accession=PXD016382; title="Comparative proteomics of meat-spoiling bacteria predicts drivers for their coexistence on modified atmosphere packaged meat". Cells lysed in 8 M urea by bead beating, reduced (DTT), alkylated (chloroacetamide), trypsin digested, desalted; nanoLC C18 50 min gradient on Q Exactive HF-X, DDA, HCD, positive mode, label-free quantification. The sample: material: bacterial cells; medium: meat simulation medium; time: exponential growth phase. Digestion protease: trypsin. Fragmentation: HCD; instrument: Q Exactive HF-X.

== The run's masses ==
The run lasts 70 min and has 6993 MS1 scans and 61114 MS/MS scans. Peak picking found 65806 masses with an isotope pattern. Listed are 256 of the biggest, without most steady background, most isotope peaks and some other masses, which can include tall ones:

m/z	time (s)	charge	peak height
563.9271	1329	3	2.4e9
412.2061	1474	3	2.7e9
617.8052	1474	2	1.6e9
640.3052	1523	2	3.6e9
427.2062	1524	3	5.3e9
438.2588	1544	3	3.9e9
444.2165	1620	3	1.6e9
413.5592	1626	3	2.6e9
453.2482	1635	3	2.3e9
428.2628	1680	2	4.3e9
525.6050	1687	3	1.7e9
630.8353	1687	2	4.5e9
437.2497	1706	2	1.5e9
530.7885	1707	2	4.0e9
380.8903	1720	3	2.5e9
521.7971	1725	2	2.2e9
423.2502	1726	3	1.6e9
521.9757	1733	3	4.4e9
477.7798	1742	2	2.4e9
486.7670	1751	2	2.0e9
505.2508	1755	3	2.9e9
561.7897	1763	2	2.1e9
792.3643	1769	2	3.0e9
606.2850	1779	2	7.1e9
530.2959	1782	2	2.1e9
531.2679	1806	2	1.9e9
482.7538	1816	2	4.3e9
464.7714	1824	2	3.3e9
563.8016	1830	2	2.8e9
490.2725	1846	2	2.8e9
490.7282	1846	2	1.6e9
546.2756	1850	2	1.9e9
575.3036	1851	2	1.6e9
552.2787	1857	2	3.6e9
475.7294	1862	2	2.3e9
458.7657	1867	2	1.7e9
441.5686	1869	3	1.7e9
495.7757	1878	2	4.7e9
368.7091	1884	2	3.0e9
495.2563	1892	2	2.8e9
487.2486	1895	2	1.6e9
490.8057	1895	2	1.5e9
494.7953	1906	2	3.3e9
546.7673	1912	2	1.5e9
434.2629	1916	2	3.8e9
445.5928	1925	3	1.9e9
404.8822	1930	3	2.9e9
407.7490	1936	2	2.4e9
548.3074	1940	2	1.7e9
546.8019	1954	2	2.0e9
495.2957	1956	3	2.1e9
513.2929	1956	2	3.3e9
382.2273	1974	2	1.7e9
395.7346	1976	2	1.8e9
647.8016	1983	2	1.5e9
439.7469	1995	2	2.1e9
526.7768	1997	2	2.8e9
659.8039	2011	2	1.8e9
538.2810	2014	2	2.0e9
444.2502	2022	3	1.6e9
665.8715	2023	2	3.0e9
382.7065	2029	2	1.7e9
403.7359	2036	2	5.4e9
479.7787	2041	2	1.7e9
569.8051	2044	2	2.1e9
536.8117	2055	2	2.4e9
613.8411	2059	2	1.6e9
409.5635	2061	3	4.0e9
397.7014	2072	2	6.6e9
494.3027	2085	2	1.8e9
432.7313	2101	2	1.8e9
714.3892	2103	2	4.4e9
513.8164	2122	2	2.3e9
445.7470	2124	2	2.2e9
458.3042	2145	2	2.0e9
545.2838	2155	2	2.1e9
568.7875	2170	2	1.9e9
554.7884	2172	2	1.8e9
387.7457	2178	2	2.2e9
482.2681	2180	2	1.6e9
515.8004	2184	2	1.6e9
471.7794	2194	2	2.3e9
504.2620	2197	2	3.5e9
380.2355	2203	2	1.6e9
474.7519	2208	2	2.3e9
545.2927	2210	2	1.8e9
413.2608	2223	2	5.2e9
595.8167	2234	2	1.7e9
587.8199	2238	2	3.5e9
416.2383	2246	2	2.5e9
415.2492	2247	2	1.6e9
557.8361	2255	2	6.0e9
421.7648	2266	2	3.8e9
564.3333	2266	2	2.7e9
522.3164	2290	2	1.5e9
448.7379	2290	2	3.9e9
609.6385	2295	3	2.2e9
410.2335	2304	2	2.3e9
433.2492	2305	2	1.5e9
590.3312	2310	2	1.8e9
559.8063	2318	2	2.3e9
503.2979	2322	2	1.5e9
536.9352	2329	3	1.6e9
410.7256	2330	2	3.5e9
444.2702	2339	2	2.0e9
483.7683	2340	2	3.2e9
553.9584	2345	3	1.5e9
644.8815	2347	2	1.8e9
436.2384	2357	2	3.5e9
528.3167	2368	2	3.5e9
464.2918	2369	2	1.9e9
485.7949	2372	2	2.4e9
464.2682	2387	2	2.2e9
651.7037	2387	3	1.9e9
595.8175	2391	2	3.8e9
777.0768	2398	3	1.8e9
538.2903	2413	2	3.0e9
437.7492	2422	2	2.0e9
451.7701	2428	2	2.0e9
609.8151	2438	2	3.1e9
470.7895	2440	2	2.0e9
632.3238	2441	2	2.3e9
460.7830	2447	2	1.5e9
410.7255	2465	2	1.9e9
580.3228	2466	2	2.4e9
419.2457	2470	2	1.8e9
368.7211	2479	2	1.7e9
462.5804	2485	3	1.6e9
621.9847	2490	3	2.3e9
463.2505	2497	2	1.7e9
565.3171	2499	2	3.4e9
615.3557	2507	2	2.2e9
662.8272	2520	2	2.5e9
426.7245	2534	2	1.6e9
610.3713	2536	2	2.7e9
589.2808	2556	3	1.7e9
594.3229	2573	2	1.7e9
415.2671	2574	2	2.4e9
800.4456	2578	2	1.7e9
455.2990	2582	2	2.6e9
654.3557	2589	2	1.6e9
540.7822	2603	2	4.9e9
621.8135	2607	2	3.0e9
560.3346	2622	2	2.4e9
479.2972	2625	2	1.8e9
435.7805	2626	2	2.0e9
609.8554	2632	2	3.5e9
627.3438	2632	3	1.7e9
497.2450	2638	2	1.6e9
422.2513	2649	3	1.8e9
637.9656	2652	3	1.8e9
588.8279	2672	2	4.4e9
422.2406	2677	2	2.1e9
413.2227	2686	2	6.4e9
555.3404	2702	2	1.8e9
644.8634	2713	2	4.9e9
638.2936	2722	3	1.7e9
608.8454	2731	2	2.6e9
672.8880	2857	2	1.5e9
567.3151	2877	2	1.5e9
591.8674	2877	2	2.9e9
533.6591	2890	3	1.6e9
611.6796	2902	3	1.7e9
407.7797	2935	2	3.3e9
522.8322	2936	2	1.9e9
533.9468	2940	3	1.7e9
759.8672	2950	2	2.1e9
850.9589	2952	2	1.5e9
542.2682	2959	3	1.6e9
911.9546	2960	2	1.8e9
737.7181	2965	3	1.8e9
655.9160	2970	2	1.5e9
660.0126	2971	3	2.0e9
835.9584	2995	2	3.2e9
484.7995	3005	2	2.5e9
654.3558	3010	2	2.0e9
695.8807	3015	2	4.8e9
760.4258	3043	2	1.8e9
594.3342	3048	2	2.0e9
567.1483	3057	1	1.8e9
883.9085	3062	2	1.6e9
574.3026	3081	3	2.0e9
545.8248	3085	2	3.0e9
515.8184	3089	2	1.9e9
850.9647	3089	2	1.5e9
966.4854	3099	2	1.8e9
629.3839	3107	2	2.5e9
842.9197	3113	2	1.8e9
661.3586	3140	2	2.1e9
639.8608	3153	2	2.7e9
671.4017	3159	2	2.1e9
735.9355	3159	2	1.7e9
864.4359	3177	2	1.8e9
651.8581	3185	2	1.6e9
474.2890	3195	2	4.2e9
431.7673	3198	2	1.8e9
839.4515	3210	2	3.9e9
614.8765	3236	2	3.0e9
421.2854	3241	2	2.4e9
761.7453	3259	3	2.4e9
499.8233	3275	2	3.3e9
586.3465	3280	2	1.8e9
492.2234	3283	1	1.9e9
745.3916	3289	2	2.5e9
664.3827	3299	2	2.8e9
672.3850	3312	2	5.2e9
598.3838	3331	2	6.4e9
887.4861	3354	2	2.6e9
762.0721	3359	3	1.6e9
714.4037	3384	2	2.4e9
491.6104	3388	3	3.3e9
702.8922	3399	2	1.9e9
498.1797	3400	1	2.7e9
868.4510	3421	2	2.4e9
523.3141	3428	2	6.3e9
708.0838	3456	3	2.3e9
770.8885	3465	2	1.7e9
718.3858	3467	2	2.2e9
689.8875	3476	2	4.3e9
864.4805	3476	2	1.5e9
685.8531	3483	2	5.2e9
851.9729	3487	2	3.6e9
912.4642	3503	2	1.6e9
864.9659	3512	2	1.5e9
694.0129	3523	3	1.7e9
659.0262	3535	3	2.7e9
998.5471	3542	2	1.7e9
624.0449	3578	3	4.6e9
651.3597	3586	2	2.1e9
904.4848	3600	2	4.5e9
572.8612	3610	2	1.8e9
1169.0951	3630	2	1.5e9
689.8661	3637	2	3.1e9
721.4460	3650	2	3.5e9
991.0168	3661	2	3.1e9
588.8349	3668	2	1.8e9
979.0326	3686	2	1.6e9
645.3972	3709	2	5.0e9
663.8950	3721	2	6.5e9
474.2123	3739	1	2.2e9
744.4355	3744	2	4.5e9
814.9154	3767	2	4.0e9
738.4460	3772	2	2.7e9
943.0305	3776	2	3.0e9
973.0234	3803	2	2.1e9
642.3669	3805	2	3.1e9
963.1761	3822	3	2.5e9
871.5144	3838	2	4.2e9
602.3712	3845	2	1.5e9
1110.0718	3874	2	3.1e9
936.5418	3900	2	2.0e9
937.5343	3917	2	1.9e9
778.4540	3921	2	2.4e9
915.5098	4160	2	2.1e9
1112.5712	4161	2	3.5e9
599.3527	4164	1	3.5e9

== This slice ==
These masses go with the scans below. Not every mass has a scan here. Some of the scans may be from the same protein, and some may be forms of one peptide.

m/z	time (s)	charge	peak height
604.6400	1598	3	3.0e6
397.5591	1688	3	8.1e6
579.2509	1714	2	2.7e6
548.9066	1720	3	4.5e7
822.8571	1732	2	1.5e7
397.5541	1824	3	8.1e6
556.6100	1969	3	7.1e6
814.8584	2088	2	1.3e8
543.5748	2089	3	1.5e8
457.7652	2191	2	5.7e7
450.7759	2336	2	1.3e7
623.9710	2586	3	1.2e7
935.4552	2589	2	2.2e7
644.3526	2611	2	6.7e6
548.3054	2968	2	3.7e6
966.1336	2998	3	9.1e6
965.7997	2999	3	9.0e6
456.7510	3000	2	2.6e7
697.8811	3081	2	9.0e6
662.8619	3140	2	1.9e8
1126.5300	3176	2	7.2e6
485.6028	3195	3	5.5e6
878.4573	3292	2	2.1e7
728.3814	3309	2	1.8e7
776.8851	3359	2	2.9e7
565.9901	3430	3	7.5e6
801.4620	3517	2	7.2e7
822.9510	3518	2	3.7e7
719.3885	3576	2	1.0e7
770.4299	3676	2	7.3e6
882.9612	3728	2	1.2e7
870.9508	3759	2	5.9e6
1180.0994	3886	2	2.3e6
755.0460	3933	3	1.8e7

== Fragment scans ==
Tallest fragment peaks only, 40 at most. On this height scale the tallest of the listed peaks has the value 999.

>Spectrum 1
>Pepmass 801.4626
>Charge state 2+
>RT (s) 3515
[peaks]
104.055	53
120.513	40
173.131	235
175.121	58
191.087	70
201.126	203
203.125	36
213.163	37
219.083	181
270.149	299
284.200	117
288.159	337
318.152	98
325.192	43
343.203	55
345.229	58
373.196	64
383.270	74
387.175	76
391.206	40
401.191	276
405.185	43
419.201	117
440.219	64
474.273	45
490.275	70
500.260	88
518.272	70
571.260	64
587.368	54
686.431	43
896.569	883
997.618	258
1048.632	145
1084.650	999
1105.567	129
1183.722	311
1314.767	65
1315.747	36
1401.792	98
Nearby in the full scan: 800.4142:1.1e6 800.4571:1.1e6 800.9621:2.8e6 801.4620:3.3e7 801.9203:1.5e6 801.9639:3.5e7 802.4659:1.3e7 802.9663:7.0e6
Assignment: SLSMVSTPIVLEAVR (0.99)
Source protein: DNA translocase FtsK (CKN69_01815, A0A7Z8D0D3)
Annotation: imm(M) 104.055, a2 173.131, y1 175.121, internal SM-CO 191.087, b2 201.126, internal IV 213.163, internal SM 219.083, b3-H2O 270.149, b3 288.159, internal SMV 318.152, y3 345.229, a4 391.206, b4-H2O 401.191, internal SMVS 405.185, b4 419.201, y4 474.273, a5 490.275, b5-H2O 500.260, b5 518.272, y6 686.431, y8 896.569, y9 997.618, y10 1084.650, y11 1183.722, y12 1314.767, y13 1401.792

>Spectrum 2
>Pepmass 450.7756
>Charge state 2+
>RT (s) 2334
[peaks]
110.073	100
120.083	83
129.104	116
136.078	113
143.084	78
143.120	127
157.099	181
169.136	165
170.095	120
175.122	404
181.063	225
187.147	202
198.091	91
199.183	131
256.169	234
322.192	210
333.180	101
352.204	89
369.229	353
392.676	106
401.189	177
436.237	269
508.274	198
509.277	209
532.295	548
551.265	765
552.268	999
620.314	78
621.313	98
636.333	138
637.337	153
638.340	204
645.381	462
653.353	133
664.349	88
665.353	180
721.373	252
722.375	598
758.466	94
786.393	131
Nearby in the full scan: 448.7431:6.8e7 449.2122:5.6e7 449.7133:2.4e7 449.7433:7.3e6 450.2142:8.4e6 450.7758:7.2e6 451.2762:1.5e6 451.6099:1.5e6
Assignment: AAILYPPR (0.99)
Source protein: DNA translocase FtsK (CKN69_01815, A0A7Z8D0D3)
Annotation: imm(Y) 136.078, b2 143.084, y1 175.122, b3 256.169, y3-NH3 352.204, y3 369.229, y4 532.295, y5 645.381, y6 758.466

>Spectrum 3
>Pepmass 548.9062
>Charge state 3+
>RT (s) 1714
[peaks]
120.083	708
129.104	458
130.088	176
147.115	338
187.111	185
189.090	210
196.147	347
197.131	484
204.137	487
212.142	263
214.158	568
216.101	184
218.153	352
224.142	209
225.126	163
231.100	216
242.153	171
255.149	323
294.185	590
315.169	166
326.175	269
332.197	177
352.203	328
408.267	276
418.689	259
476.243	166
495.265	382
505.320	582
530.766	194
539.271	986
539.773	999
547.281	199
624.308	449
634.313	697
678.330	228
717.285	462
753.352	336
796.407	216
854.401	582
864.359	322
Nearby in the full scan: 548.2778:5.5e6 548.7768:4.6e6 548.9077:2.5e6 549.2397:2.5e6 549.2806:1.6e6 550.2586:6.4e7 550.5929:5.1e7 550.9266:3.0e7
Assignment: DTDRDNFM(ox)SAEEAK (0.99)
Source protein: ATP-dependent Clp protease proteolytic subunit (clpP, A0A2R7ZYR3)
Annotation: imm(F) 120.083, y1-H2O 129.104, y1-NH3 130.088, y1 147.115, a2 189.090, y2 218.153, y4 476.243, y5 547.281, y6 634.313, b6 717.285, b7 864.359
Likely co-fragmented peptide: QLTEEYQGK (2+, m/z 548.28): y2 204.137, b2 242.153, y3 332.197, y4 495.265, y5 624.308, y6 753.352, y7 854.401

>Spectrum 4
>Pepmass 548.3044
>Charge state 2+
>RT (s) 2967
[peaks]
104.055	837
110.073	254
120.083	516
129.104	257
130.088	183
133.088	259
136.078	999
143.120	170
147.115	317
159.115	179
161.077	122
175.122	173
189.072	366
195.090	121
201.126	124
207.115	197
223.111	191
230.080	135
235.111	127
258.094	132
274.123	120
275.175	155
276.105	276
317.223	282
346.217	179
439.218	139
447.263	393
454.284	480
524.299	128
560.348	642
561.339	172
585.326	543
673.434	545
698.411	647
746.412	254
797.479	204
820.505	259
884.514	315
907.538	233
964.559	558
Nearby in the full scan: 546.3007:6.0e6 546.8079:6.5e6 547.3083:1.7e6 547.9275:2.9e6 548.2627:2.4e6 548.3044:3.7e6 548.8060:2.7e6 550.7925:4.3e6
Assignment: MGSFLLTAGAK (0.99)
Source protein: ATP-dependent Clp protease proteolytic subunit (clpP, A0A2R7ZYR3)
Annotation: imm(M) 104.055, imm(F) 120.083, y1-H2O 129.104, y1-NH3 130.088, y1 147.115, a2 161.077, b2 189.072, y2-NH3 201.126, internal SF-CO 207.115, internal SF 235.111, b3-H2O 258.094, y3 275.175, b3 276.105, y4 346.217, y5 447.263, y6 560.348, y7 673.434, y8 820.505, y9 907.538, y10 964.559

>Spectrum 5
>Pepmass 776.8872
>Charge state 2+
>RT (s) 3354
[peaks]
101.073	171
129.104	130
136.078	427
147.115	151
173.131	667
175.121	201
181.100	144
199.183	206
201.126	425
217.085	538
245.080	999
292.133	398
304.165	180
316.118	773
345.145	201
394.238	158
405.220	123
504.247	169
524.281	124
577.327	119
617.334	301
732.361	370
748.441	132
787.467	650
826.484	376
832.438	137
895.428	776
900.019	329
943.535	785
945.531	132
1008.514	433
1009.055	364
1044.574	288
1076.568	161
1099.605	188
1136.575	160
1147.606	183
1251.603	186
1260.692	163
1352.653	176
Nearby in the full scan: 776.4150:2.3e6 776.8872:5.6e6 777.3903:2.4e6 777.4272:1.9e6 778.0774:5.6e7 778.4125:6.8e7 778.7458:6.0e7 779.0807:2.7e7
Assignment: SLTDQLYDLAEER (0.99)
Source protein: DNA translocase FtsK (CKN69_01815, A0A7Z8D0D3)
Annotation: imm(Q) 101.073, imm(Y) 136.078, a2 173.131, y1 175.121, b2 201.126, y2 304.165, internal TDQ 345.145, internal QLY 405.220, y4 504.247, y5 617.334, y6 732.361, y7 895.428, y8 1008.514, y9 1136.575, y10 1251.603, y11 1352.653

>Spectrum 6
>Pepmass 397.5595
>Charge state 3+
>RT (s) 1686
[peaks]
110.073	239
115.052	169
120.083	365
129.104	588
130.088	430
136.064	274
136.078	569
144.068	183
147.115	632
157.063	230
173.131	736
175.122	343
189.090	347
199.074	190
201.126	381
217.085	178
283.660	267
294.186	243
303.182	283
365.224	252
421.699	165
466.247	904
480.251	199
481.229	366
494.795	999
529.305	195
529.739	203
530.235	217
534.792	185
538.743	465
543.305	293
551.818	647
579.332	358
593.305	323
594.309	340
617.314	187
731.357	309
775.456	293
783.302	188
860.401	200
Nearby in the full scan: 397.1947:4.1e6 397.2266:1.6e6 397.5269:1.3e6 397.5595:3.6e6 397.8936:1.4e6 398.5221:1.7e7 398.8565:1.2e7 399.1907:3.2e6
Assignment: SNGRPVLYQR with an M+1 precursor (0.99)
Source protein: DNA translocase FtsK (CKN69_01815, A0A7Z8D0D3)
Annotation: imm(Y) 136.078, y1 175.122, y2 303.182, y3 466.247, y8++ 494.795, y9-NH3++ 543.305, y9++ 551.818, y4 579.332, b6-NH3 594.309, y6 775.456

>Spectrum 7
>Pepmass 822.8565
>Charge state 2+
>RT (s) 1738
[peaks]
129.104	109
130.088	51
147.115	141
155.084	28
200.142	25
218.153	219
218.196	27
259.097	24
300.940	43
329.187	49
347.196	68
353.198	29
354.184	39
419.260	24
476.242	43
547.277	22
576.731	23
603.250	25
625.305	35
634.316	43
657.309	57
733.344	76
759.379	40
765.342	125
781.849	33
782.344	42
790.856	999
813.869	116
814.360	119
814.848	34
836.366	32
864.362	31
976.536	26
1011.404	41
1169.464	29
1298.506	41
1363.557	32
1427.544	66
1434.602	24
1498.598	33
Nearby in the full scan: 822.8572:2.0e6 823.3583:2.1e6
Same neutral mass as scan 3, in a different charge state and at about the same time. Shared peaks include scan 3's b7, y1, y2, y4, y5 and y6.
Assignment: DTDRDNFM(ox)SAEEAK (0.99)
Source protein: ATP-dependent Clp protease proteolytic subunit (clpP, A0A2R7ZYR3)
Annotation: y1-H2O 129.104, y1-NH3 130.088, y1 147.115, y2-H2O 200.142, y2 218.153, y3-H2O 329.187, y3 347.196, y4 476.242, y5 547.277, b10-NH3++ 576.731, b5 603.250, y11-CH4SO++ 625.305, y6 634.316, y11++ 657.309, y13-CH4SO++ 733.344, y13++ 765.342, precursor-CH4SO++ 790.856, a7 836.366, b7 864.362, b8 1011.404, b10 1169.464, b11 1298.506, b12-CH4SO 1363.557, b12 1427.544, b13-CH4SO 1434.602, b13 1498.598

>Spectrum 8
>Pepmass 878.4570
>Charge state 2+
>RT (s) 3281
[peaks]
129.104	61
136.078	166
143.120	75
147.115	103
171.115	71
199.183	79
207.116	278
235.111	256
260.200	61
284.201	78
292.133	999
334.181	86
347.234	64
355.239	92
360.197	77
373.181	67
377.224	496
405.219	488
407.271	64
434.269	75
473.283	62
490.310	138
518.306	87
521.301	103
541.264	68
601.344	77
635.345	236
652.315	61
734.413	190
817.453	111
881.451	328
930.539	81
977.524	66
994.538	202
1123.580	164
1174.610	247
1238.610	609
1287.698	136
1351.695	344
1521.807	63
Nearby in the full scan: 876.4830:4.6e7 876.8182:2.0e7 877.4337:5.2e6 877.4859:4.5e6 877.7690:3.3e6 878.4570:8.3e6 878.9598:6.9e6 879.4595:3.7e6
Assignment: AYGLIDEIM(ox)VNSSSLK (0.99)
Source protein: ATP-dependent Clp protease proteolytic subunit (clpP, A0A2R7ZYR3)
Annotation: y1-H2O 129.104, imm(Y) 136.078, internal GL-CO 143.120, y1 147.115, internal GL 171.115, a2 207.116, b2 235.111, y2 260.200, internal GLI 284.201, b3 292.133, internal YGL 334.181, y3 347.234, a4 377.224, b4 405.219, y4 434.269, a5 490.310, b5 518.306, y5 521.301, y6 635.345, y7 734.413, y8-CH4SO 817.453, y8 881.451, y9-CH4SO 930.539, y9 994.538, y10 1123.580, y11-CH4SO 1174.610, y11 1238.610, y12-CH4SO 1287.698, y12 1351.695, y14 1521.807

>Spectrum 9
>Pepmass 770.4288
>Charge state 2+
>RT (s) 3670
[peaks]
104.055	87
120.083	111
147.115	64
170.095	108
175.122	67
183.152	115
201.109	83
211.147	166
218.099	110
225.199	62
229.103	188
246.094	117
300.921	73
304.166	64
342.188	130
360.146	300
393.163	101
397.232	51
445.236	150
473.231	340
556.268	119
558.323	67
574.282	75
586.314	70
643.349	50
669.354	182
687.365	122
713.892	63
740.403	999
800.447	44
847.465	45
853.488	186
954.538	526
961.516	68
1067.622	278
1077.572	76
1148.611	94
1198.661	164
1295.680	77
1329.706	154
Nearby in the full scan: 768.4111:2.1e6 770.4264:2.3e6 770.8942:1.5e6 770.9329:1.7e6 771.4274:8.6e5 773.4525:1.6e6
Assignment: IPMMITLPPLEER (0.99)
Source protein: DNA translocase FtsK (CKN69_01815, A0A7Z8D0D3)
Annotation: imm(M) 104.055, y1 175.122, a2 183.152, internal PM-CO 201.109, b2 211.147, internal PM 229.103, y2 304.166, b3 342.188, internal PMM 360.146, a4 445.236, b4 473.231, a5 558.323, internal PMMIT 574.282, b5 586.314, y5 643.349, b6-H2O 669.354, b6 687.365, y6 740.403, b7 800.447, y7 853.488, y8 954.538, y9 1067.622, y10 1198.661, y11 1329.706

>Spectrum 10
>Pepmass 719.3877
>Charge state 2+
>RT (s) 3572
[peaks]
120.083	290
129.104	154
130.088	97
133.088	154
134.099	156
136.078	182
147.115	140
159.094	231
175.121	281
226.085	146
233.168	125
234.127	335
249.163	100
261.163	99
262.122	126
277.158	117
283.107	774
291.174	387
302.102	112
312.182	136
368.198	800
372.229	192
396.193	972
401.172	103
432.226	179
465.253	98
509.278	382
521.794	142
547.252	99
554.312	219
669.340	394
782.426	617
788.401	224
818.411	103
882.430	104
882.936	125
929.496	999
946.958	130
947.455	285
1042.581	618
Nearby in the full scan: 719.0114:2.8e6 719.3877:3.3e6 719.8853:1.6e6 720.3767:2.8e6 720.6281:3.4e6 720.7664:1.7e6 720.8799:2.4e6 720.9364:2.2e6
Assignment: AN(-nh3)GGILFLDEIHR (0.70)
Source protein: DNA translocase FtsK (CKN69_01815, A0A7Z8D0D3), if the peptide is right
Annotation: imm(F) 120.083, y1 175.121, b3 226.085, internal LF-CO 233.168, internal LF 261.163, b4 283.107, y2 312.182, a5 368.198, b5 396.193, y7++ 465.253, b6 509.278, y8++ 521.794, y4 554.312, y5 669.340, y6 782.426, y7 929.496, y8 1042.581

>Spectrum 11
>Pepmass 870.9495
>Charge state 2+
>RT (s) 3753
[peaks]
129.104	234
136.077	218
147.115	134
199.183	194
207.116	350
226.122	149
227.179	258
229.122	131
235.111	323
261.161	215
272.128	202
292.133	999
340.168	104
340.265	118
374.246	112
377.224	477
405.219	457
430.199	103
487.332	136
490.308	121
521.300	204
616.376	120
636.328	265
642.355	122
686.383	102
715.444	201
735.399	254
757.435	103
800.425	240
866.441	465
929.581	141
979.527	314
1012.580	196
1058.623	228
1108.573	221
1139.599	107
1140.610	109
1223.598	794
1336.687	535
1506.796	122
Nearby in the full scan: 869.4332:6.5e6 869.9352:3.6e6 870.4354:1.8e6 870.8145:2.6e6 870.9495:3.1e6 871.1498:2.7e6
Compared with scan 8, this peptide measures about 15.02 Da lighter. The peaks in common include that scan's b2, b3, b4, y1 and y5. Shifted by that mass: scan 8's y8 to 866.441, y9 to 979.527, y10 to 1108.573, y11 to 1223.598, y12 to 1336.687.
Assignment: AYGLIDEIMVN(deam)SSSLK (0.99)
Source protein: ATP-dependent Clp protease proteolytic subunit (clpP, A0A2R7ZYR3)
Annotation: y1-H2O 129.104, imm(Y) 136.077, y1 147.115, internal LI-CO 199.183, a2 207.116, internal LI 227.179, internal ID 229.122, b2 235.111, b3 292.133, a4 377.224, b4 405.219, y5 521.300, y6 636.328, y7 735.399, y8 866.441, y9 979.527, y10 1108.573, y11 1223.598, y12 1336.687, y14 1506.796

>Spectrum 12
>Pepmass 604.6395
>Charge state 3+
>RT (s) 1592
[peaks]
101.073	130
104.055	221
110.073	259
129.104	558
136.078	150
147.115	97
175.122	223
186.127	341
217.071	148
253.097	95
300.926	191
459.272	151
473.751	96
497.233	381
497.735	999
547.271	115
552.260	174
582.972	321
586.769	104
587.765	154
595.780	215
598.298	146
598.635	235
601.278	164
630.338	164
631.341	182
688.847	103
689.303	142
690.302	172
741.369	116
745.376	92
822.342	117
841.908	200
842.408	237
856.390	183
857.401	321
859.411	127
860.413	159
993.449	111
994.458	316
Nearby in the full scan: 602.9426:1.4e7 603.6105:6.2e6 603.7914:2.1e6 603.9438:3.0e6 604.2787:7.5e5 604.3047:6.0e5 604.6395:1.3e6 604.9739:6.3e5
Assignment: KGSYTGAAEDRPGLM(ox)NK with an M+1 precursor (0.40)
Source protein: DNA translocase FtsK (CKN69_01815, A0A7Z8D0D3), if the peptide is right
Annotation: imm(M) 104.055, imm(Y) 136.078, y1 147.115, b2 186.127, y8++ 473.751, precursor-H2O+++ 598.298, precursor-H2O+++ 13C 598.635, y16++ 841.908, y16++ 13C 842.408

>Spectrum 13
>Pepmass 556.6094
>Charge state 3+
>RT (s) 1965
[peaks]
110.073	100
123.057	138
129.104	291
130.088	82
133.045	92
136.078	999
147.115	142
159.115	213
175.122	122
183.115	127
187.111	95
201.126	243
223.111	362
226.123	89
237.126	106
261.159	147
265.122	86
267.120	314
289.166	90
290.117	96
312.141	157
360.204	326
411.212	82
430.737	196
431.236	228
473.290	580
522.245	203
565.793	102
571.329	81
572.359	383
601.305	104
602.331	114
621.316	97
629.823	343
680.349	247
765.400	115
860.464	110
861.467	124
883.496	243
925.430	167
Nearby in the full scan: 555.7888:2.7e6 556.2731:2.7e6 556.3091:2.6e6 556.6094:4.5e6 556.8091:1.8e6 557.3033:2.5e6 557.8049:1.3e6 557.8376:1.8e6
Assignment: GSYTGAAEDRPGLMNK with an M+1 precursor (0.90)
Source protein: DNA translocase FtsK (CKN69_01815, A0A7Z8D0D3)
Annotation: y1-H2O 129.104, y1-NH3 130.088, imm(Y) 136.078, y1 147.115, y2 261.159, b3-H2O 290.117, y10++ 565.793, y12-NH3++ 621.316, y12++ 629.823, y13++ 680.349

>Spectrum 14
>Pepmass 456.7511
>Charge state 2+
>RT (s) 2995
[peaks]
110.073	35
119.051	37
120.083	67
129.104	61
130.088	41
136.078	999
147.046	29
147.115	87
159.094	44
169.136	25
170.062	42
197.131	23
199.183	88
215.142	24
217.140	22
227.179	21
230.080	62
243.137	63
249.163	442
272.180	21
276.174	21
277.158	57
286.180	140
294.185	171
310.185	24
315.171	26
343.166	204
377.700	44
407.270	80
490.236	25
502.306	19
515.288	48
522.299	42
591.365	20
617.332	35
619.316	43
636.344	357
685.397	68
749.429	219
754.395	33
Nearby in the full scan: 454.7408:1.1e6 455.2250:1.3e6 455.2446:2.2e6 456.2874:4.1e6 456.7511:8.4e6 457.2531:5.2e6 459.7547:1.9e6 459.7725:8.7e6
Assignment: YLNDLFK (0.99)
Source protein: DNA translocase FtsK (CKN69_01815, A0A7Z8D0D3)
Annotation: imm(F) 120.083, y1-H2O 129.104, y1-NH3 130.088, imm(Y) 136.078, y1 147.115, internal ND 230.080, a2 249.163, y2-H2O 276.174, b2 277.158, y2 294.185, internal LND 343.166, y3 407.270, internal NDLF 490.236, y4 522.299, b5 619.316, y5 636.344, y6 749.429

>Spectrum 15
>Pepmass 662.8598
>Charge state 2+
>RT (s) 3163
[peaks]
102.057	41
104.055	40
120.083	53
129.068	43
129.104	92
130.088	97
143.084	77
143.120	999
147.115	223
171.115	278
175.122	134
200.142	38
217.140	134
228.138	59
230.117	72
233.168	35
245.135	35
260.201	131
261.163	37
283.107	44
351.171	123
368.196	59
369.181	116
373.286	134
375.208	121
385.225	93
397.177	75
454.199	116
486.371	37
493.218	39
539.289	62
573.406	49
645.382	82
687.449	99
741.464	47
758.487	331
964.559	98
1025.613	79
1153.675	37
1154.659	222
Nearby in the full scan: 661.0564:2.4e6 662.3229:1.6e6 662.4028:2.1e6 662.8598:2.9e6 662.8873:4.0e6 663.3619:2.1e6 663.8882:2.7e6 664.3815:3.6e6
Assignment: AASMGSFLLTAGAK (0.40)
Source protein: ATP-dependent Clp protease proteolytic subunit (clpP, A0A2R7ZYR3), if the peptide is right
Annotation: imm(M) 104.055, imm(F) 120.083, y1-NH3 130.088, b2 143.084, y1 147.115, b3 230.117, y11-H2O++ 539.289, y10 964.559

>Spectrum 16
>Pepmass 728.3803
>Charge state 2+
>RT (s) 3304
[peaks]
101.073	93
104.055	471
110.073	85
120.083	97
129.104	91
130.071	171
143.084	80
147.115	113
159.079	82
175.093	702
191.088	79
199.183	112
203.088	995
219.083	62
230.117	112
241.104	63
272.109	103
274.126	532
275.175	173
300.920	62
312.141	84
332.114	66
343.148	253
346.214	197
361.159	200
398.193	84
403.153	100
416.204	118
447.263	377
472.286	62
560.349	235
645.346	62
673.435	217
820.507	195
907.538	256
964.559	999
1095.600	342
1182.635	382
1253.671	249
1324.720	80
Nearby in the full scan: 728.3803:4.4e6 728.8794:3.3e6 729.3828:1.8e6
Compared with scan 4, the neutral mass is about 360.15 Da heavier. Recurring here: that scan's y3, y4, y5, y6, y7, y8, y9 and y10.
Assignment: MAASMGSFLLTAGAK (0.99)
Source protein: ATP-dependent Clp protease proteolytic subunit (clpP, A0A2R7ZYR3)
Annotation: imm(M) 104.055, imm(F) 120.083, y1-H2O 129.104, internal AA 143.084, y1 147.115, internal AS 159.079, a2 175.093, internal SM-CO 191.088, b2 203.088, internal SM 219.083, internal AAS 230.117, b3 274.126, y3 275.175, b4-H2O 343.148, y4 346.214, b4 361.159, y5 447.263, y6 560.349, y7 673.435, y8 820.507, y9 907.538, y10 964.559, y11 1095.600, y12 1182.635, y13 1253.671, y14 1324.720

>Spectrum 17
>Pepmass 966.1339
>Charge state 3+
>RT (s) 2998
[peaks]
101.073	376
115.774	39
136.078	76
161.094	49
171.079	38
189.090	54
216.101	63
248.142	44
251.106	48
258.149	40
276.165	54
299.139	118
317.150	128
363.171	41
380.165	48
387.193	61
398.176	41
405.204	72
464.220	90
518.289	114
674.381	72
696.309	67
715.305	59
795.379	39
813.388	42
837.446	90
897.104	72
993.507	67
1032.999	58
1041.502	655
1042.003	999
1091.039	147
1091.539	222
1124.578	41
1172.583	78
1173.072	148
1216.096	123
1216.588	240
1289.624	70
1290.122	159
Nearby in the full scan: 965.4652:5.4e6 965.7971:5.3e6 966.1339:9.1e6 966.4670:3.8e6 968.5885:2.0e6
Assignment: TSQFSYVPSGQETDKDMGVYGVIEEK with an M+2 precursor (0.90)
Source protein: DNA translocase FtsK (CKN69_01815, A0A7Z8D0D3)
Annotation: imm(Q) 101.073, imm(Y) 136.078, a2 161.094, b2-H2O 171.079, b2 189.090, internal SQ 216.101, internal SY 251.106, y2-H2O 258.149, b3-H2O 299.139, b3 317.150, internal SQF 363.171, internal FSY-H2O 380.165, y3-H2O 387.193, internal FSY 398.176, y3 405.204, b4 464.220, y4 518.289, y6 674.381, b6-H2O 696.309, b7-H2O 795.379, b7 813.388, y7 837.446, y19-NH3++ 1032.999, y19++ 1041.502, y19++ 13C 1042.003, y20++ 1091.039, y20++ 13C 1091.539, y10 1124.578, y22++ 1216.096, y22++ 13C 1216.588, y23++ 1289.624, y23++ 13C 1290.122

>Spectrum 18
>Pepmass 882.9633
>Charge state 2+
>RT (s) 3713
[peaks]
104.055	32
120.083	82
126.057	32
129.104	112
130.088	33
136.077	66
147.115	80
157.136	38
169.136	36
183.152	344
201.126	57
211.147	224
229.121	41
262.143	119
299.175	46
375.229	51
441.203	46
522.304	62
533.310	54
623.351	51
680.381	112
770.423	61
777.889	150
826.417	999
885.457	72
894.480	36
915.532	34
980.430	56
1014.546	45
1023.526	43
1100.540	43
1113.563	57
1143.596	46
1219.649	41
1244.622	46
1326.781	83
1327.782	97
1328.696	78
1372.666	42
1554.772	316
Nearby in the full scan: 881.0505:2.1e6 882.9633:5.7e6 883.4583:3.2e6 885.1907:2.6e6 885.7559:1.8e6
Assignment: LPPEGQEMLFTFIDK (0.99)
Source protein: DNA translocase FtsK (CKN69_01815, A0A7Z8D0D3)
Annotation: imm(M) 104.055, imm(F) 120.083, y1-H2O 129.104, y1-NH3 130.088, y1 147.115, a2 183.152, internal ID-CO 201.126, b2 211.147, internal ID 229.121, y2 262.143, y3 375.229, y4 522.304, y5 623.351, y6 770.423, y13++ 777.889, y14++ 826.417, y8 1014.546, y9 1143.596, y13 1554.772

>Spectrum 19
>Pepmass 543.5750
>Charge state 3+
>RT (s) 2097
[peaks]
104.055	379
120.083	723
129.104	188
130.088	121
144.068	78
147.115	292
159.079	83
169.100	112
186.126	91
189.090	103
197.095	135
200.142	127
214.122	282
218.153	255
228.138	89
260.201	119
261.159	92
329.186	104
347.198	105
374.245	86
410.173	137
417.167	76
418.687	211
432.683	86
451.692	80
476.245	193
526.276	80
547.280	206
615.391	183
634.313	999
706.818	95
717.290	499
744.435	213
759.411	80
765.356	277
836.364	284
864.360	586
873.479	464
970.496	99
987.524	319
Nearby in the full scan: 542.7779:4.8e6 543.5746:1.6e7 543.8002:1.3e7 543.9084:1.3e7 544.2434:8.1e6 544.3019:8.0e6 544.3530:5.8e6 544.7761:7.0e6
Compared with scan 3, the neutral mass is about 15.99 Da lighter. Recurring here: scan 3's b6, b7, y1, y2, y4, y5 and y6.
Assignment: DTDRDNFMSAEEAK (0.99)
Source protein: ATP-dependent Clp protease proteolytic subunit (clpP, A0A2R7ZYR3)
Annotation: imm(M) 104.055, imm(F) 120.083, y1-H2O 129.104, y1-NH3 130.088, y1 147.115, internal SA 159.079, a2 189.090, y2-H2O 200.142, y2 218.153, y3-H2O 329.186, y3 347.198, internal SAEE 417.167, b7++ 432.683, y4 476.245, y5 547.280, y6 634.313, y12++ 706.818, b6 717.290, y7 765.356, a7 836.364, b7 864.360

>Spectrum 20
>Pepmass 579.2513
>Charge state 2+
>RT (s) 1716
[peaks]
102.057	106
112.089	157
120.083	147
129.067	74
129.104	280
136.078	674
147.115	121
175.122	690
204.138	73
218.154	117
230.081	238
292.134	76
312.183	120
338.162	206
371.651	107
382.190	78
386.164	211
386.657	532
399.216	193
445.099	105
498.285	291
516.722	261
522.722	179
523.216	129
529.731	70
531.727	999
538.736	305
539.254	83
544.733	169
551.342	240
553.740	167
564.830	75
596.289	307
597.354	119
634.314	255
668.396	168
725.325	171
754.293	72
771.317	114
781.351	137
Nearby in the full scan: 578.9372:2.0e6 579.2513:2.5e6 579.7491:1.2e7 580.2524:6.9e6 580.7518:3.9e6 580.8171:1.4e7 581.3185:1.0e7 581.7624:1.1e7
Compared with scan 3, this peptide measures about 487.21 Da lighter. Shared peaks include scan 3's y1, y2 and y6. Moved by the same mass: scan 3's b6 to 230.081 (b2 here).
Assignment: DNFM(ox)SAEEAK (0.90)
Source protein: ATP-dependent Clp protease proteolytic subunit (clpP, A0A2R7ZYR3)
Annotation: imm(E) 102.057, imm(F) 120.083, y1-H2O 129.104, y1 147.115, y2 218.154, b2 230.081, y6 634.314, y7 781.351

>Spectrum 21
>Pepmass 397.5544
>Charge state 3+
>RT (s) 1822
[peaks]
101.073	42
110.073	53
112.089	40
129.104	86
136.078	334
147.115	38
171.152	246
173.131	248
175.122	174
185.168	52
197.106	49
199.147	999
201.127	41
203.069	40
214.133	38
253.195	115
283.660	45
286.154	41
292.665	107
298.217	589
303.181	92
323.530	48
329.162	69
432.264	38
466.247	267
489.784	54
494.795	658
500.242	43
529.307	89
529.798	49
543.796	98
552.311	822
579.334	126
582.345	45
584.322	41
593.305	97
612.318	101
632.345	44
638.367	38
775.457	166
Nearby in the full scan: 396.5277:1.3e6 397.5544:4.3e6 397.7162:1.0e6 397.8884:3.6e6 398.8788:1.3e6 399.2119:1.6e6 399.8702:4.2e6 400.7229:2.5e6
Assignment: SN(deam)GRPVLYQR (0.99)
Source protein: DNA translocase FtsK (CKN69_01815, A0A7Z8D0D3)
Annotation: imm(Q) 101.073, imm(R-NH3) 112.089, imm(Y) 136.078, y1 175.122, b2 203.069, internal GR 214.133, y2-NH3 286.154, y2 303.181, internal N(deam)GR 329.162, y3 466.247, y8++ 494.795, y9-NH3++ 543.796, y9++ 552.311, y4 579.334, a6 584.322, b6 612.318, y6 775.457

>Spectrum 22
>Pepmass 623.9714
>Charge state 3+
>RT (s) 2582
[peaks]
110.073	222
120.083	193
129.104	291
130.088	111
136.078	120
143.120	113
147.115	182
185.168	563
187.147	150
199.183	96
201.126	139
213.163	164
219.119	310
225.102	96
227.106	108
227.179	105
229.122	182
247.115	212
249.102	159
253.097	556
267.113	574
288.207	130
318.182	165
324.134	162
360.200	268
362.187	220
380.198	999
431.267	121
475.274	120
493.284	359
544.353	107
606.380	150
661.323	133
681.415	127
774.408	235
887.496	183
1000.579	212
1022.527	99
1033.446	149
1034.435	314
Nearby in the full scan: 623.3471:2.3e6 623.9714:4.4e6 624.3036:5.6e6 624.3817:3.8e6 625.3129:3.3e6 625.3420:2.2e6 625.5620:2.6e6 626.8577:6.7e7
Assignment: DHATNDTESFAHLIGNK (0.90)
Source protein: DNA translocase FtsK (CKN69_01815, A0A7Z8D0D3)
Annotation: imm(H) 110.073, imm(F) 120.083, y1-H2O 129.104, y1-NH3 130.088, y1 147.115, a2 225.102, b2 253.097, y3 318.182, b3 324.134, y4 431.267, y5 544.353, y6 681.415
Likely co-fragmented peptide: M(ox)VLILAQDEAK (2+, m/z 623.85): b2 247.115, b3 360.200, y6 661.323, y7 774.408, y8 887.496, y9 1000.579

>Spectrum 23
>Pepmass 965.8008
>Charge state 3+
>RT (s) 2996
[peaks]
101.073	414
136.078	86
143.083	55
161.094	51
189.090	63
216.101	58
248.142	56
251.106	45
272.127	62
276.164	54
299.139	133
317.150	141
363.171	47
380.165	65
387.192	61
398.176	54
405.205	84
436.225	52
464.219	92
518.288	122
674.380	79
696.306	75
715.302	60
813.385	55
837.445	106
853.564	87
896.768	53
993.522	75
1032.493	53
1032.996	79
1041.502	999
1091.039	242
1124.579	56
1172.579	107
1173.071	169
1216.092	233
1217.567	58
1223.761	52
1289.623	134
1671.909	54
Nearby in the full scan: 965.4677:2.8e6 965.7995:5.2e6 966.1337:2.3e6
Assignment: TSQFSYVPSGQETDKDMGVYGVIEEK with an M+1 precursor (0.90)
Source protein: DNA translocase FtsK (CKN69_01815, A0A7Z8D0D3)
Annotation: imm(Q) 101.073, imm(Y) 136.078, a2 161.094, b2 189.090, internal SQ 216.101, internal SY 251.106, b3-H2O 299.139, b3 317.150, internal SQF 363.171, internal FSY-H2O 380.165, y3-H2O 387.192, internal FSY 398.176, y3 405.205, a4 436.225, b4 464.219, y4 518.288, y6 674.380, b6-H2O 696.306, b7 813.385, y7 837.445, y19-H2O++ 1032.493, y19-NH3++ 1032.996, y19++ 1041.502, y20++ 1091.039, y10 1124.579, y21++ 1172.579, y21++ 13C 1173.071, y22++ 1216.092, y23++ 1289.623

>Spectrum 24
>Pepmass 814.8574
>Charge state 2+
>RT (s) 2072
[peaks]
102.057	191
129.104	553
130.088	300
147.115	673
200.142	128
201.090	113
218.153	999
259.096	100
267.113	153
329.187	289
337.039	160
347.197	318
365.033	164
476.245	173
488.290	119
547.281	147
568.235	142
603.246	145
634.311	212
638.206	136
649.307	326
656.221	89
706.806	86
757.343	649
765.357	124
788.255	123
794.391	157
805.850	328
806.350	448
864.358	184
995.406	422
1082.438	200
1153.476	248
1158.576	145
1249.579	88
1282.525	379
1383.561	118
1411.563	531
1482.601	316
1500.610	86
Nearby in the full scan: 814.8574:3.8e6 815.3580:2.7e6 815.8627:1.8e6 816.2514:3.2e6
Same neutral mass as scan 19, at another charge and at about the same time. Shared peaks include scan 19's b7, y1, y2, y3, y4, y5, y6 and y7.
Assignment: DTDRDNFMSAEEAK (0.99)
Source protein: ATP-dependent Clp protease proteolytic subunit (clpP, A0A2R7ZYR3)
Annotation: imm(E) 102.057, y1-H2O 129.104, y1-NH3 130.088, y1 147.115, y2-H2O 200.142, internal AE 201.090, y2 218.153, internal EE 259.096, y3-H2O 329.187, y3 347.197, y4 476.245, y5 547.281, b10-H2O++ 568.235, b5 603.246, y6 634.311, y11++ 649.307, y13++ 757.343, y7 765.357, precursor-H2O++ 805.850, precursor-NH3++ 806.350, b7 864.358, b8 995.406, b9 1082.438, b10 1153.476, b11 1282.525, a12 1383.561, b12 1411.563, b13 1482.601

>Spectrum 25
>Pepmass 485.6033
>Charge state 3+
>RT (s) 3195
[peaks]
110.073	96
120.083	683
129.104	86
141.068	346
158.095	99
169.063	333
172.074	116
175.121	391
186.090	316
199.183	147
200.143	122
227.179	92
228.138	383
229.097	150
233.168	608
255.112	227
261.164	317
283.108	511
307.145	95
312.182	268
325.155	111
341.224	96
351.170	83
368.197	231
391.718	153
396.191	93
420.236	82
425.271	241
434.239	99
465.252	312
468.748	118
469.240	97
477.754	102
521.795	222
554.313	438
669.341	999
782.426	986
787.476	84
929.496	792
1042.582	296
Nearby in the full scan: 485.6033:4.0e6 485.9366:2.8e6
Assignment: ANGGILFLDEIHR (0.99)
Source protein: DNA translocase FtsK (CKN69_01815, A0A7Z8D0D3)
Annotation: imm(H) 110.073, imm(F) 120.083, a2 158.095, b2-NH3 169.063, internal NG 172.074, y1 175.121, b2 186.090, internal IL-CO 199.183, internal IL 227.179, internal GGI 228.138, internal NGG 229.097, internal LF-CO 233.168, internal LF 261.164, b4-NH3 283.108, y2 312.182, internal GGIL 341.224, y6++ 391.718, b5-NH3 396.191, y3 425.271, y7++ 465.252, y8++ 521.795, y4 554.313, y5 669.341, y6 782.426, y7 929.496, y8 1042.582

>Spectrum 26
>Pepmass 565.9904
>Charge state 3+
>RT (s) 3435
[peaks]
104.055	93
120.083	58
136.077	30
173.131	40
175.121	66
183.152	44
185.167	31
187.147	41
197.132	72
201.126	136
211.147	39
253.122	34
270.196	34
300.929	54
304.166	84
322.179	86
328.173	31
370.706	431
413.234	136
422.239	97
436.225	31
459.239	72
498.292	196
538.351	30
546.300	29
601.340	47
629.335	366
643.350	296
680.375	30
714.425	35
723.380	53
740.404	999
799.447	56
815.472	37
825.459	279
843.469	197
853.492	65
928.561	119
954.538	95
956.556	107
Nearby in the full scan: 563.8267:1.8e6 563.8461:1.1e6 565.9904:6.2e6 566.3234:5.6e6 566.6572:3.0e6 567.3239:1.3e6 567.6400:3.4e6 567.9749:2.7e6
Relative to scan 9, this peptide measures about 156.11 Da heavier. The peaks in common include scan 9's y1, y2, y5, y6, y7 and y8. Shifted by that mass: that scan's b3 to 498.292 (b4 here), b4 to 629.335 (b5 here), b6 to 843.469 (b7 here), b7 to 956.556 (b8 here).
Assignment: RIPMMITLPPLEER (0.99)
Source protein: DNA translocase FtsK (CKN69_01815, A0A7Z8D0D3)
Annotation: imm(M) 104.055, y1 175.121, internal IP-CO 183.152, internal IP 211.147, b2 270.196, y2 304.166, y5++ 322.179, y6++ 370.706, b7-H2O++ 413.234, b7++ 422.239, b4 498.292, y4 546.300, a5 601.340, b5 629.335, y5 643.350, y6-NH3 723.380, y6 740.404, a7 815.472, b7-H2O 825.459, b7 843.469, y7 853.492, a8 928.561, y8 954.538, b8 956.556

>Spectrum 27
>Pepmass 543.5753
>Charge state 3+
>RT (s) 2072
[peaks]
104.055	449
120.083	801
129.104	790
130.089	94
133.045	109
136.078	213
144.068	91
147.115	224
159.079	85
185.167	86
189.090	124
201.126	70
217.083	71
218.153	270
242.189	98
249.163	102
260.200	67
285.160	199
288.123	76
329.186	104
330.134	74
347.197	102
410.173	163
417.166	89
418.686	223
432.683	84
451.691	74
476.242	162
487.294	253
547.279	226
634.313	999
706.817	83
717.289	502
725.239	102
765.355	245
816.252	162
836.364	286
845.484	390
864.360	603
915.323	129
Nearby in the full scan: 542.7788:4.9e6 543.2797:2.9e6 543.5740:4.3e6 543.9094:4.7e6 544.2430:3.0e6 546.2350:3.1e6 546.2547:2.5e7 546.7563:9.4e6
Same precursor as scan 19 and at about the same time. The peaks in common include scan 19's y1, y2, y3, y4, y5, y6, y7 and y12++.
Assignment: DTDRDNFMSAEEAK (0.99)
Source protein: ATP-dependent Clp protease proteolytic subunit (clpP, A0A2R7ZYR3)
Annotation: imm(M) 104.055, imm(F) 120.083, y1-H2O 129.104, y1-NH3 130.089, y1 147.115, internal SA 159.079, a2 189.090, y2-NH3 201.126, b2 217.083, y2 218.153, internal SAE 288.123, y3-H2O 329.186, internal AEE 330.134, y3 347.197, internal SAEE 417.166, b7++ 432.683, y4 476.242, y5 547.279, y6 634.313, y12++ 706.817, b6 717.289, y7 765.355, a7 836.364, b7 864.360

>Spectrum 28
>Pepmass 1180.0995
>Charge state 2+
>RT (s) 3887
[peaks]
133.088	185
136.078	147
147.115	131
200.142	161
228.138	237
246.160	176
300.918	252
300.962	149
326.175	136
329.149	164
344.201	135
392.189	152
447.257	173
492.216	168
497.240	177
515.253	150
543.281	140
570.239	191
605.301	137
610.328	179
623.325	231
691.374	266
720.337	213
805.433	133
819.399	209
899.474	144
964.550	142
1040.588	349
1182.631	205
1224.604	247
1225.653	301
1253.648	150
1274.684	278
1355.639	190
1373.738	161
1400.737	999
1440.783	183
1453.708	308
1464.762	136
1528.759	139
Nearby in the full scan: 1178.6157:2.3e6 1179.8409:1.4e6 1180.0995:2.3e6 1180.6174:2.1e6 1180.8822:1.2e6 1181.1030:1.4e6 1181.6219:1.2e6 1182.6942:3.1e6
Assignment: ADVQTIAMGM(ox)AASMGSFLLTAGAK with an M+1 precursor (0.85); or ADVQTIAM(ox)GMAASMGSFLLTAGAK with an M+1 precursor (0.05)
Localization is not certain.
Source protein: ATP-dependent Clp protease proteolytic subunit (clpP, A0A2R7ZYR3)
Annotation (top candidate): y1 147.115, y2-H2O 200.142, y5 447.257, b5-H2O 497.240, b5 515.253, b6-H2O 610.328, y10 964.550, y12 1182.631, y13 1253.648, y15-H2O 1453.708, y16-CH4SO 1464.762, y16 1528.759

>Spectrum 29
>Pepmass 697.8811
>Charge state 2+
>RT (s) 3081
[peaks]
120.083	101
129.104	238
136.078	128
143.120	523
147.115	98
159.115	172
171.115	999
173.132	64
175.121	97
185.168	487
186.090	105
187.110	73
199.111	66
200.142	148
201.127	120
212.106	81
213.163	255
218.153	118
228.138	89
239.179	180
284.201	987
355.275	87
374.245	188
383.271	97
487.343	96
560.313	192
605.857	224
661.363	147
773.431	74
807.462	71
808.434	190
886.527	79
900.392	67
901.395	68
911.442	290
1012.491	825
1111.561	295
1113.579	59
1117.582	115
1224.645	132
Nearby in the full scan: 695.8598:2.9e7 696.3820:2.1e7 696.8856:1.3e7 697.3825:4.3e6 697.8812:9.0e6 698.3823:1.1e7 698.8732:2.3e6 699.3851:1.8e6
Assignment: AVLVTCFTGEGVAK (0.99)
Source protein: DNA translocase FtsK (CKN69_01815, A0A7Z8D0D3)
Annotation: imm(F) 120.083, y1-H2O 129.104, a2 143.120, y1 147.115, b2 171.115, internal VL-CO 185.168, y2-H2O 200.142, y2-NH3 201.127, internal VL 213.163, y2 218.153, internal GVA 228.138, b3 284.201, a4 355.275, y4 374.245, b4 383.271, y6 560.313, y7 661.363, y8 808.434, y9 911.442, y10 1012.491, y11 1111.561, y12 1224.645

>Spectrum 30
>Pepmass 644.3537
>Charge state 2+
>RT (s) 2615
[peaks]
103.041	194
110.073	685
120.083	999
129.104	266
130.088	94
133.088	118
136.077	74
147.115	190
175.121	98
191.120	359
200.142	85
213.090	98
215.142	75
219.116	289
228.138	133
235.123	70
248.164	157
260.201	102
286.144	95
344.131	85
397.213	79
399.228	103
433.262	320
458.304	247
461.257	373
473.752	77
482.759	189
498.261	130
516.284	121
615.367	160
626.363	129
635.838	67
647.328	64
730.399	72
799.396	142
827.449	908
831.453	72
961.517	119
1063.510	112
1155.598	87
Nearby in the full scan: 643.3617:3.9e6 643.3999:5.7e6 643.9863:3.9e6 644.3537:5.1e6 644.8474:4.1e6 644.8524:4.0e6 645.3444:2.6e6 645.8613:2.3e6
Assignment: (pyro)-QIVHPDLNNVR (0.99)
Source protein: DNA translocase FtsK (CKN69_01815, A0A7Z8D0D3)
Annotation: imm(H) 110.073, y1 175.121, a4 433.262, b4 461.257, y8-H2O++ 473.752, y8++ 482.759, y5 615.367, precursor-NH3++ 635.838, y6 730.399, y7 827.449

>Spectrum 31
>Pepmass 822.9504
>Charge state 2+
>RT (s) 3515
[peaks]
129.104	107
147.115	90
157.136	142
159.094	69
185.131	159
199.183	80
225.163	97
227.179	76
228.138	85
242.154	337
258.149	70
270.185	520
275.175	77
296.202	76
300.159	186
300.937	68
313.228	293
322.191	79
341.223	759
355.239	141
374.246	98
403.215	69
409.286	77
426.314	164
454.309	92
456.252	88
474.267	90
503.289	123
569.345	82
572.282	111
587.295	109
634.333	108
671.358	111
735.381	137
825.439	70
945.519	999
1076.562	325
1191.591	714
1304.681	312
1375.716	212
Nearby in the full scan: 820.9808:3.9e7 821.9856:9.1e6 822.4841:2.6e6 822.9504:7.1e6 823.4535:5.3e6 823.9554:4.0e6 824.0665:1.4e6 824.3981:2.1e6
Assignment: VGIAIDMPLTMEVQK (0.99)
Source protein: DNA translocase FtsK (CKN69_01815, A0A7Z8D0D3)
Annotation: a2 129.104, y1 147.115, internal IA-CO 157.136, internal IA 185.131, internal VQ 228.138, internal GIA 242.154, y2-NH3 258.149, b3 270.185, y2 275.175, internal AID 300.159, a4 313.228, b4 341.223, internal GIAI 355.239, y3 374.246, a5 426.314, b5 454.309, y4 503.289, internal PLTME 572.282, y10-H2O++ 587.295, y5 634.333, internal PLTMEV 671.358, y6 735.381, y8 945.519, y9 1076.562, y10 1191.591, y11 1304.681, y12 1375.716

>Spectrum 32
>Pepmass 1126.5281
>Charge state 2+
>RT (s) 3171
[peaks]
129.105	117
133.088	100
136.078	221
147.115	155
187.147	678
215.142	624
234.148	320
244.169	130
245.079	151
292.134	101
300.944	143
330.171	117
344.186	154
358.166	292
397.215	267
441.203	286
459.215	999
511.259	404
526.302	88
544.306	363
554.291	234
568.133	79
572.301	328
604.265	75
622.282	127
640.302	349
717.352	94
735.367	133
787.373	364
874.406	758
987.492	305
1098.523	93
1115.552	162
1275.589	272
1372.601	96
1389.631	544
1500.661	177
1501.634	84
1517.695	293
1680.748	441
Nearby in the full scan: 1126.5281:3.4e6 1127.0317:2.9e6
Assignment: TLEDIYQNC(cam)QLSFENYSK (0.99)
Source protein: DNA translocase FtsK (CKN69_01815, A0A7Z8D0D3)
Annotation: y1-H2O 129.105, imm(Y) 136.078, y1 147.115, a2 187.147, b2 215.142, y2 234.148, internal ED 245.079, internal YQ 292.134, b3 344.186, internal LED 358.166, y3 397.215, b4-H2O 441.203, b4 459.215, y4 511.259, a5 544.306, b5-H2O 554.291, b5 572.301, y5 640.302, b6-H2O 717.352, b6 735.367, y6 787.373, y7 874.406, y8 987.492, y9-NH3 1098.523, y9 1115.552, y10 1275.589, y11-NH3 1372.601, y11 1389.631, y12-NH3 1500.661, y12 1517.695, y13 1680.748

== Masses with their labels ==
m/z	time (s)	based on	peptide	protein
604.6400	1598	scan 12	KGSYTGAAEDRPGLM(ox)NK with an M+1 precursor (only a guess)	DNA translocase FtsK (A0A7Z8D0D3), if the peptide is right
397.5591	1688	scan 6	SNGRPVLYQR with an M+1 precursor	DNA translocase FtsK (A0A7Z8D0D3)
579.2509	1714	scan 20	DNFM(ox)SAEEAK	clpP
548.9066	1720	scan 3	DTDRDNFM(ox)SAEEAK	clpP
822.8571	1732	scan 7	DTDRDNFM(ox)SAEEAK	clpP
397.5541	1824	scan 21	SN(deam)GRPVLYQR	DNA translocase FtsK (A0A7Z8D0D3)
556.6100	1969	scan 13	GSYTGAAEDRPGLMNK with an M+1 precursor	DNA translocase FtsK (A0A7Z8D0D3)
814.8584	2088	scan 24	DTDRDNFMSAEEAK	clpP
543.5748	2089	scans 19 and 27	DTDRDNFMSAEEAK	clpP
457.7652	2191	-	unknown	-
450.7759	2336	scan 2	AAILYPPR	DNA translocase FtsK (A0A7Z8D0D3)
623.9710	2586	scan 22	DHATNDTESFAHLIGNK	DNA translocase FtsK (A0A7Z8D0D3)
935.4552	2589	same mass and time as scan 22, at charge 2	DHATNDTESFAHLIGNK	DNA translocase FtsK (A0A7Z8D0D3)
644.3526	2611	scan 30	(pyro)-QIVHPDLNNVR	DNA translocase FtsK (A0A7Z8D0D3)
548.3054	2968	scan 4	MGSFLLTAGAK	clpP
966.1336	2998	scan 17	TSQFSYVPSGQETDKDMGVYGVIEEK with an M+2 precursor	DNA translocase FtsK (A0A7Z8D0D3)
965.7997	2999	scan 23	TSQFSYVPSGQETDKDMGVYGVIEEK with an M+1 precursor	DNA translocase FtsK (A0A7Z8D0D3)
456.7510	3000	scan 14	YLNDLFK	DNA translocase FtsK (A0A7Z8D0D3)
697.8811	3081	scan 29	AVLVTCFTGEGVAK	DNA translocase FtsK (A0A7Z8D0D3)
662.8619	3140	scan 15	AASMGSFLLTAGAK (only a guess)	clpP, if the peptide is right
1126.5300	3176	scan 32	TLEDIYQNC(cam)QLSFENYSK	DNA translocase FtsK (A0A7Z8D0D3)
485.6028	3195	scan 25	ANGGILFLDEIHR	DNA translocase FtsK (A0A7Z8D0D3)
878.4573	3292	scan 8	AYGLIDEIM(ox)VNSSSLK	clpP
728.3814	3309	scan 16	MAASMGSFLLTAGAK	clpP
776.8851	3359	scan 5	SLTDQLYDLAEER	DNA translocase FtsK (A0A7Z8D0D3)
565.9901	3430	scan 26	RIPMMITLPPLEER	DNA translocase FtsK (A0A7Z8D0D3)
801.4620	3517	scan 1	SLSMVSTPIVLEAVR	DNA translocase FtsK (A0A7Z8D0D3)
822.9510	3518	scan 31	VGIAIDMPLTMEVQK	DNA translocase FtsK (A0A7Z8D0D3)
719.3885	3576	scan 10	AN(-nh3)GGILFLDEIHR (uncertain)	DNA translocase FtsK (A0A7Z8D0D3), if the peptide is right
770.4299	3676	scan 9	IPMMITLPPLEER	DNA translocase FtsK (A0A7Z8D0D3)
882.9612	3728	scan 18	LPPEGQEMLFTFIDK	DNA translocase FtsK (A0A7Z8D0D3)
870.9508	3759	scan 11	AYGLIDEIMVN(deam)SSSLK	clpP
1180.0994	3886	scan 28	ADVQTIAMGM(ox)AASMGSFLLTAGAK with an M+1 precursor (site uncertain)	clpP
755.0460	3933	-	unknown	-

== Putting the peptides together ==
- Scans 1, 2, 5, 6, 9, 13, 14, 17, 18, 21, 22, 23, 25, 26, 29, 30, 31 and 32: 16 peptides of DNA translocase FtsK (CKN69_01815, A0A7Z8D0D3). These scans cover residues 38-44, 51-60, 66-82, 94-101, 163-206, 243-256, 358-383, 433-445, 474-484, 563-577, 623-637, 644-661 and 673-686 of its 890 residues. Scans 10 and 12 may belong here too.
- Scans 3, 4, 7, 8, 11, 16, 19, 20, 24, 27 and 28: 6 peptides of ATP-dependent Clp protease proteolytic subunit (clpP, A0A2R7ZYR3). These scans cover residues 86-109 and 168-197 of its 197 residues. Scan 15 may belong here too.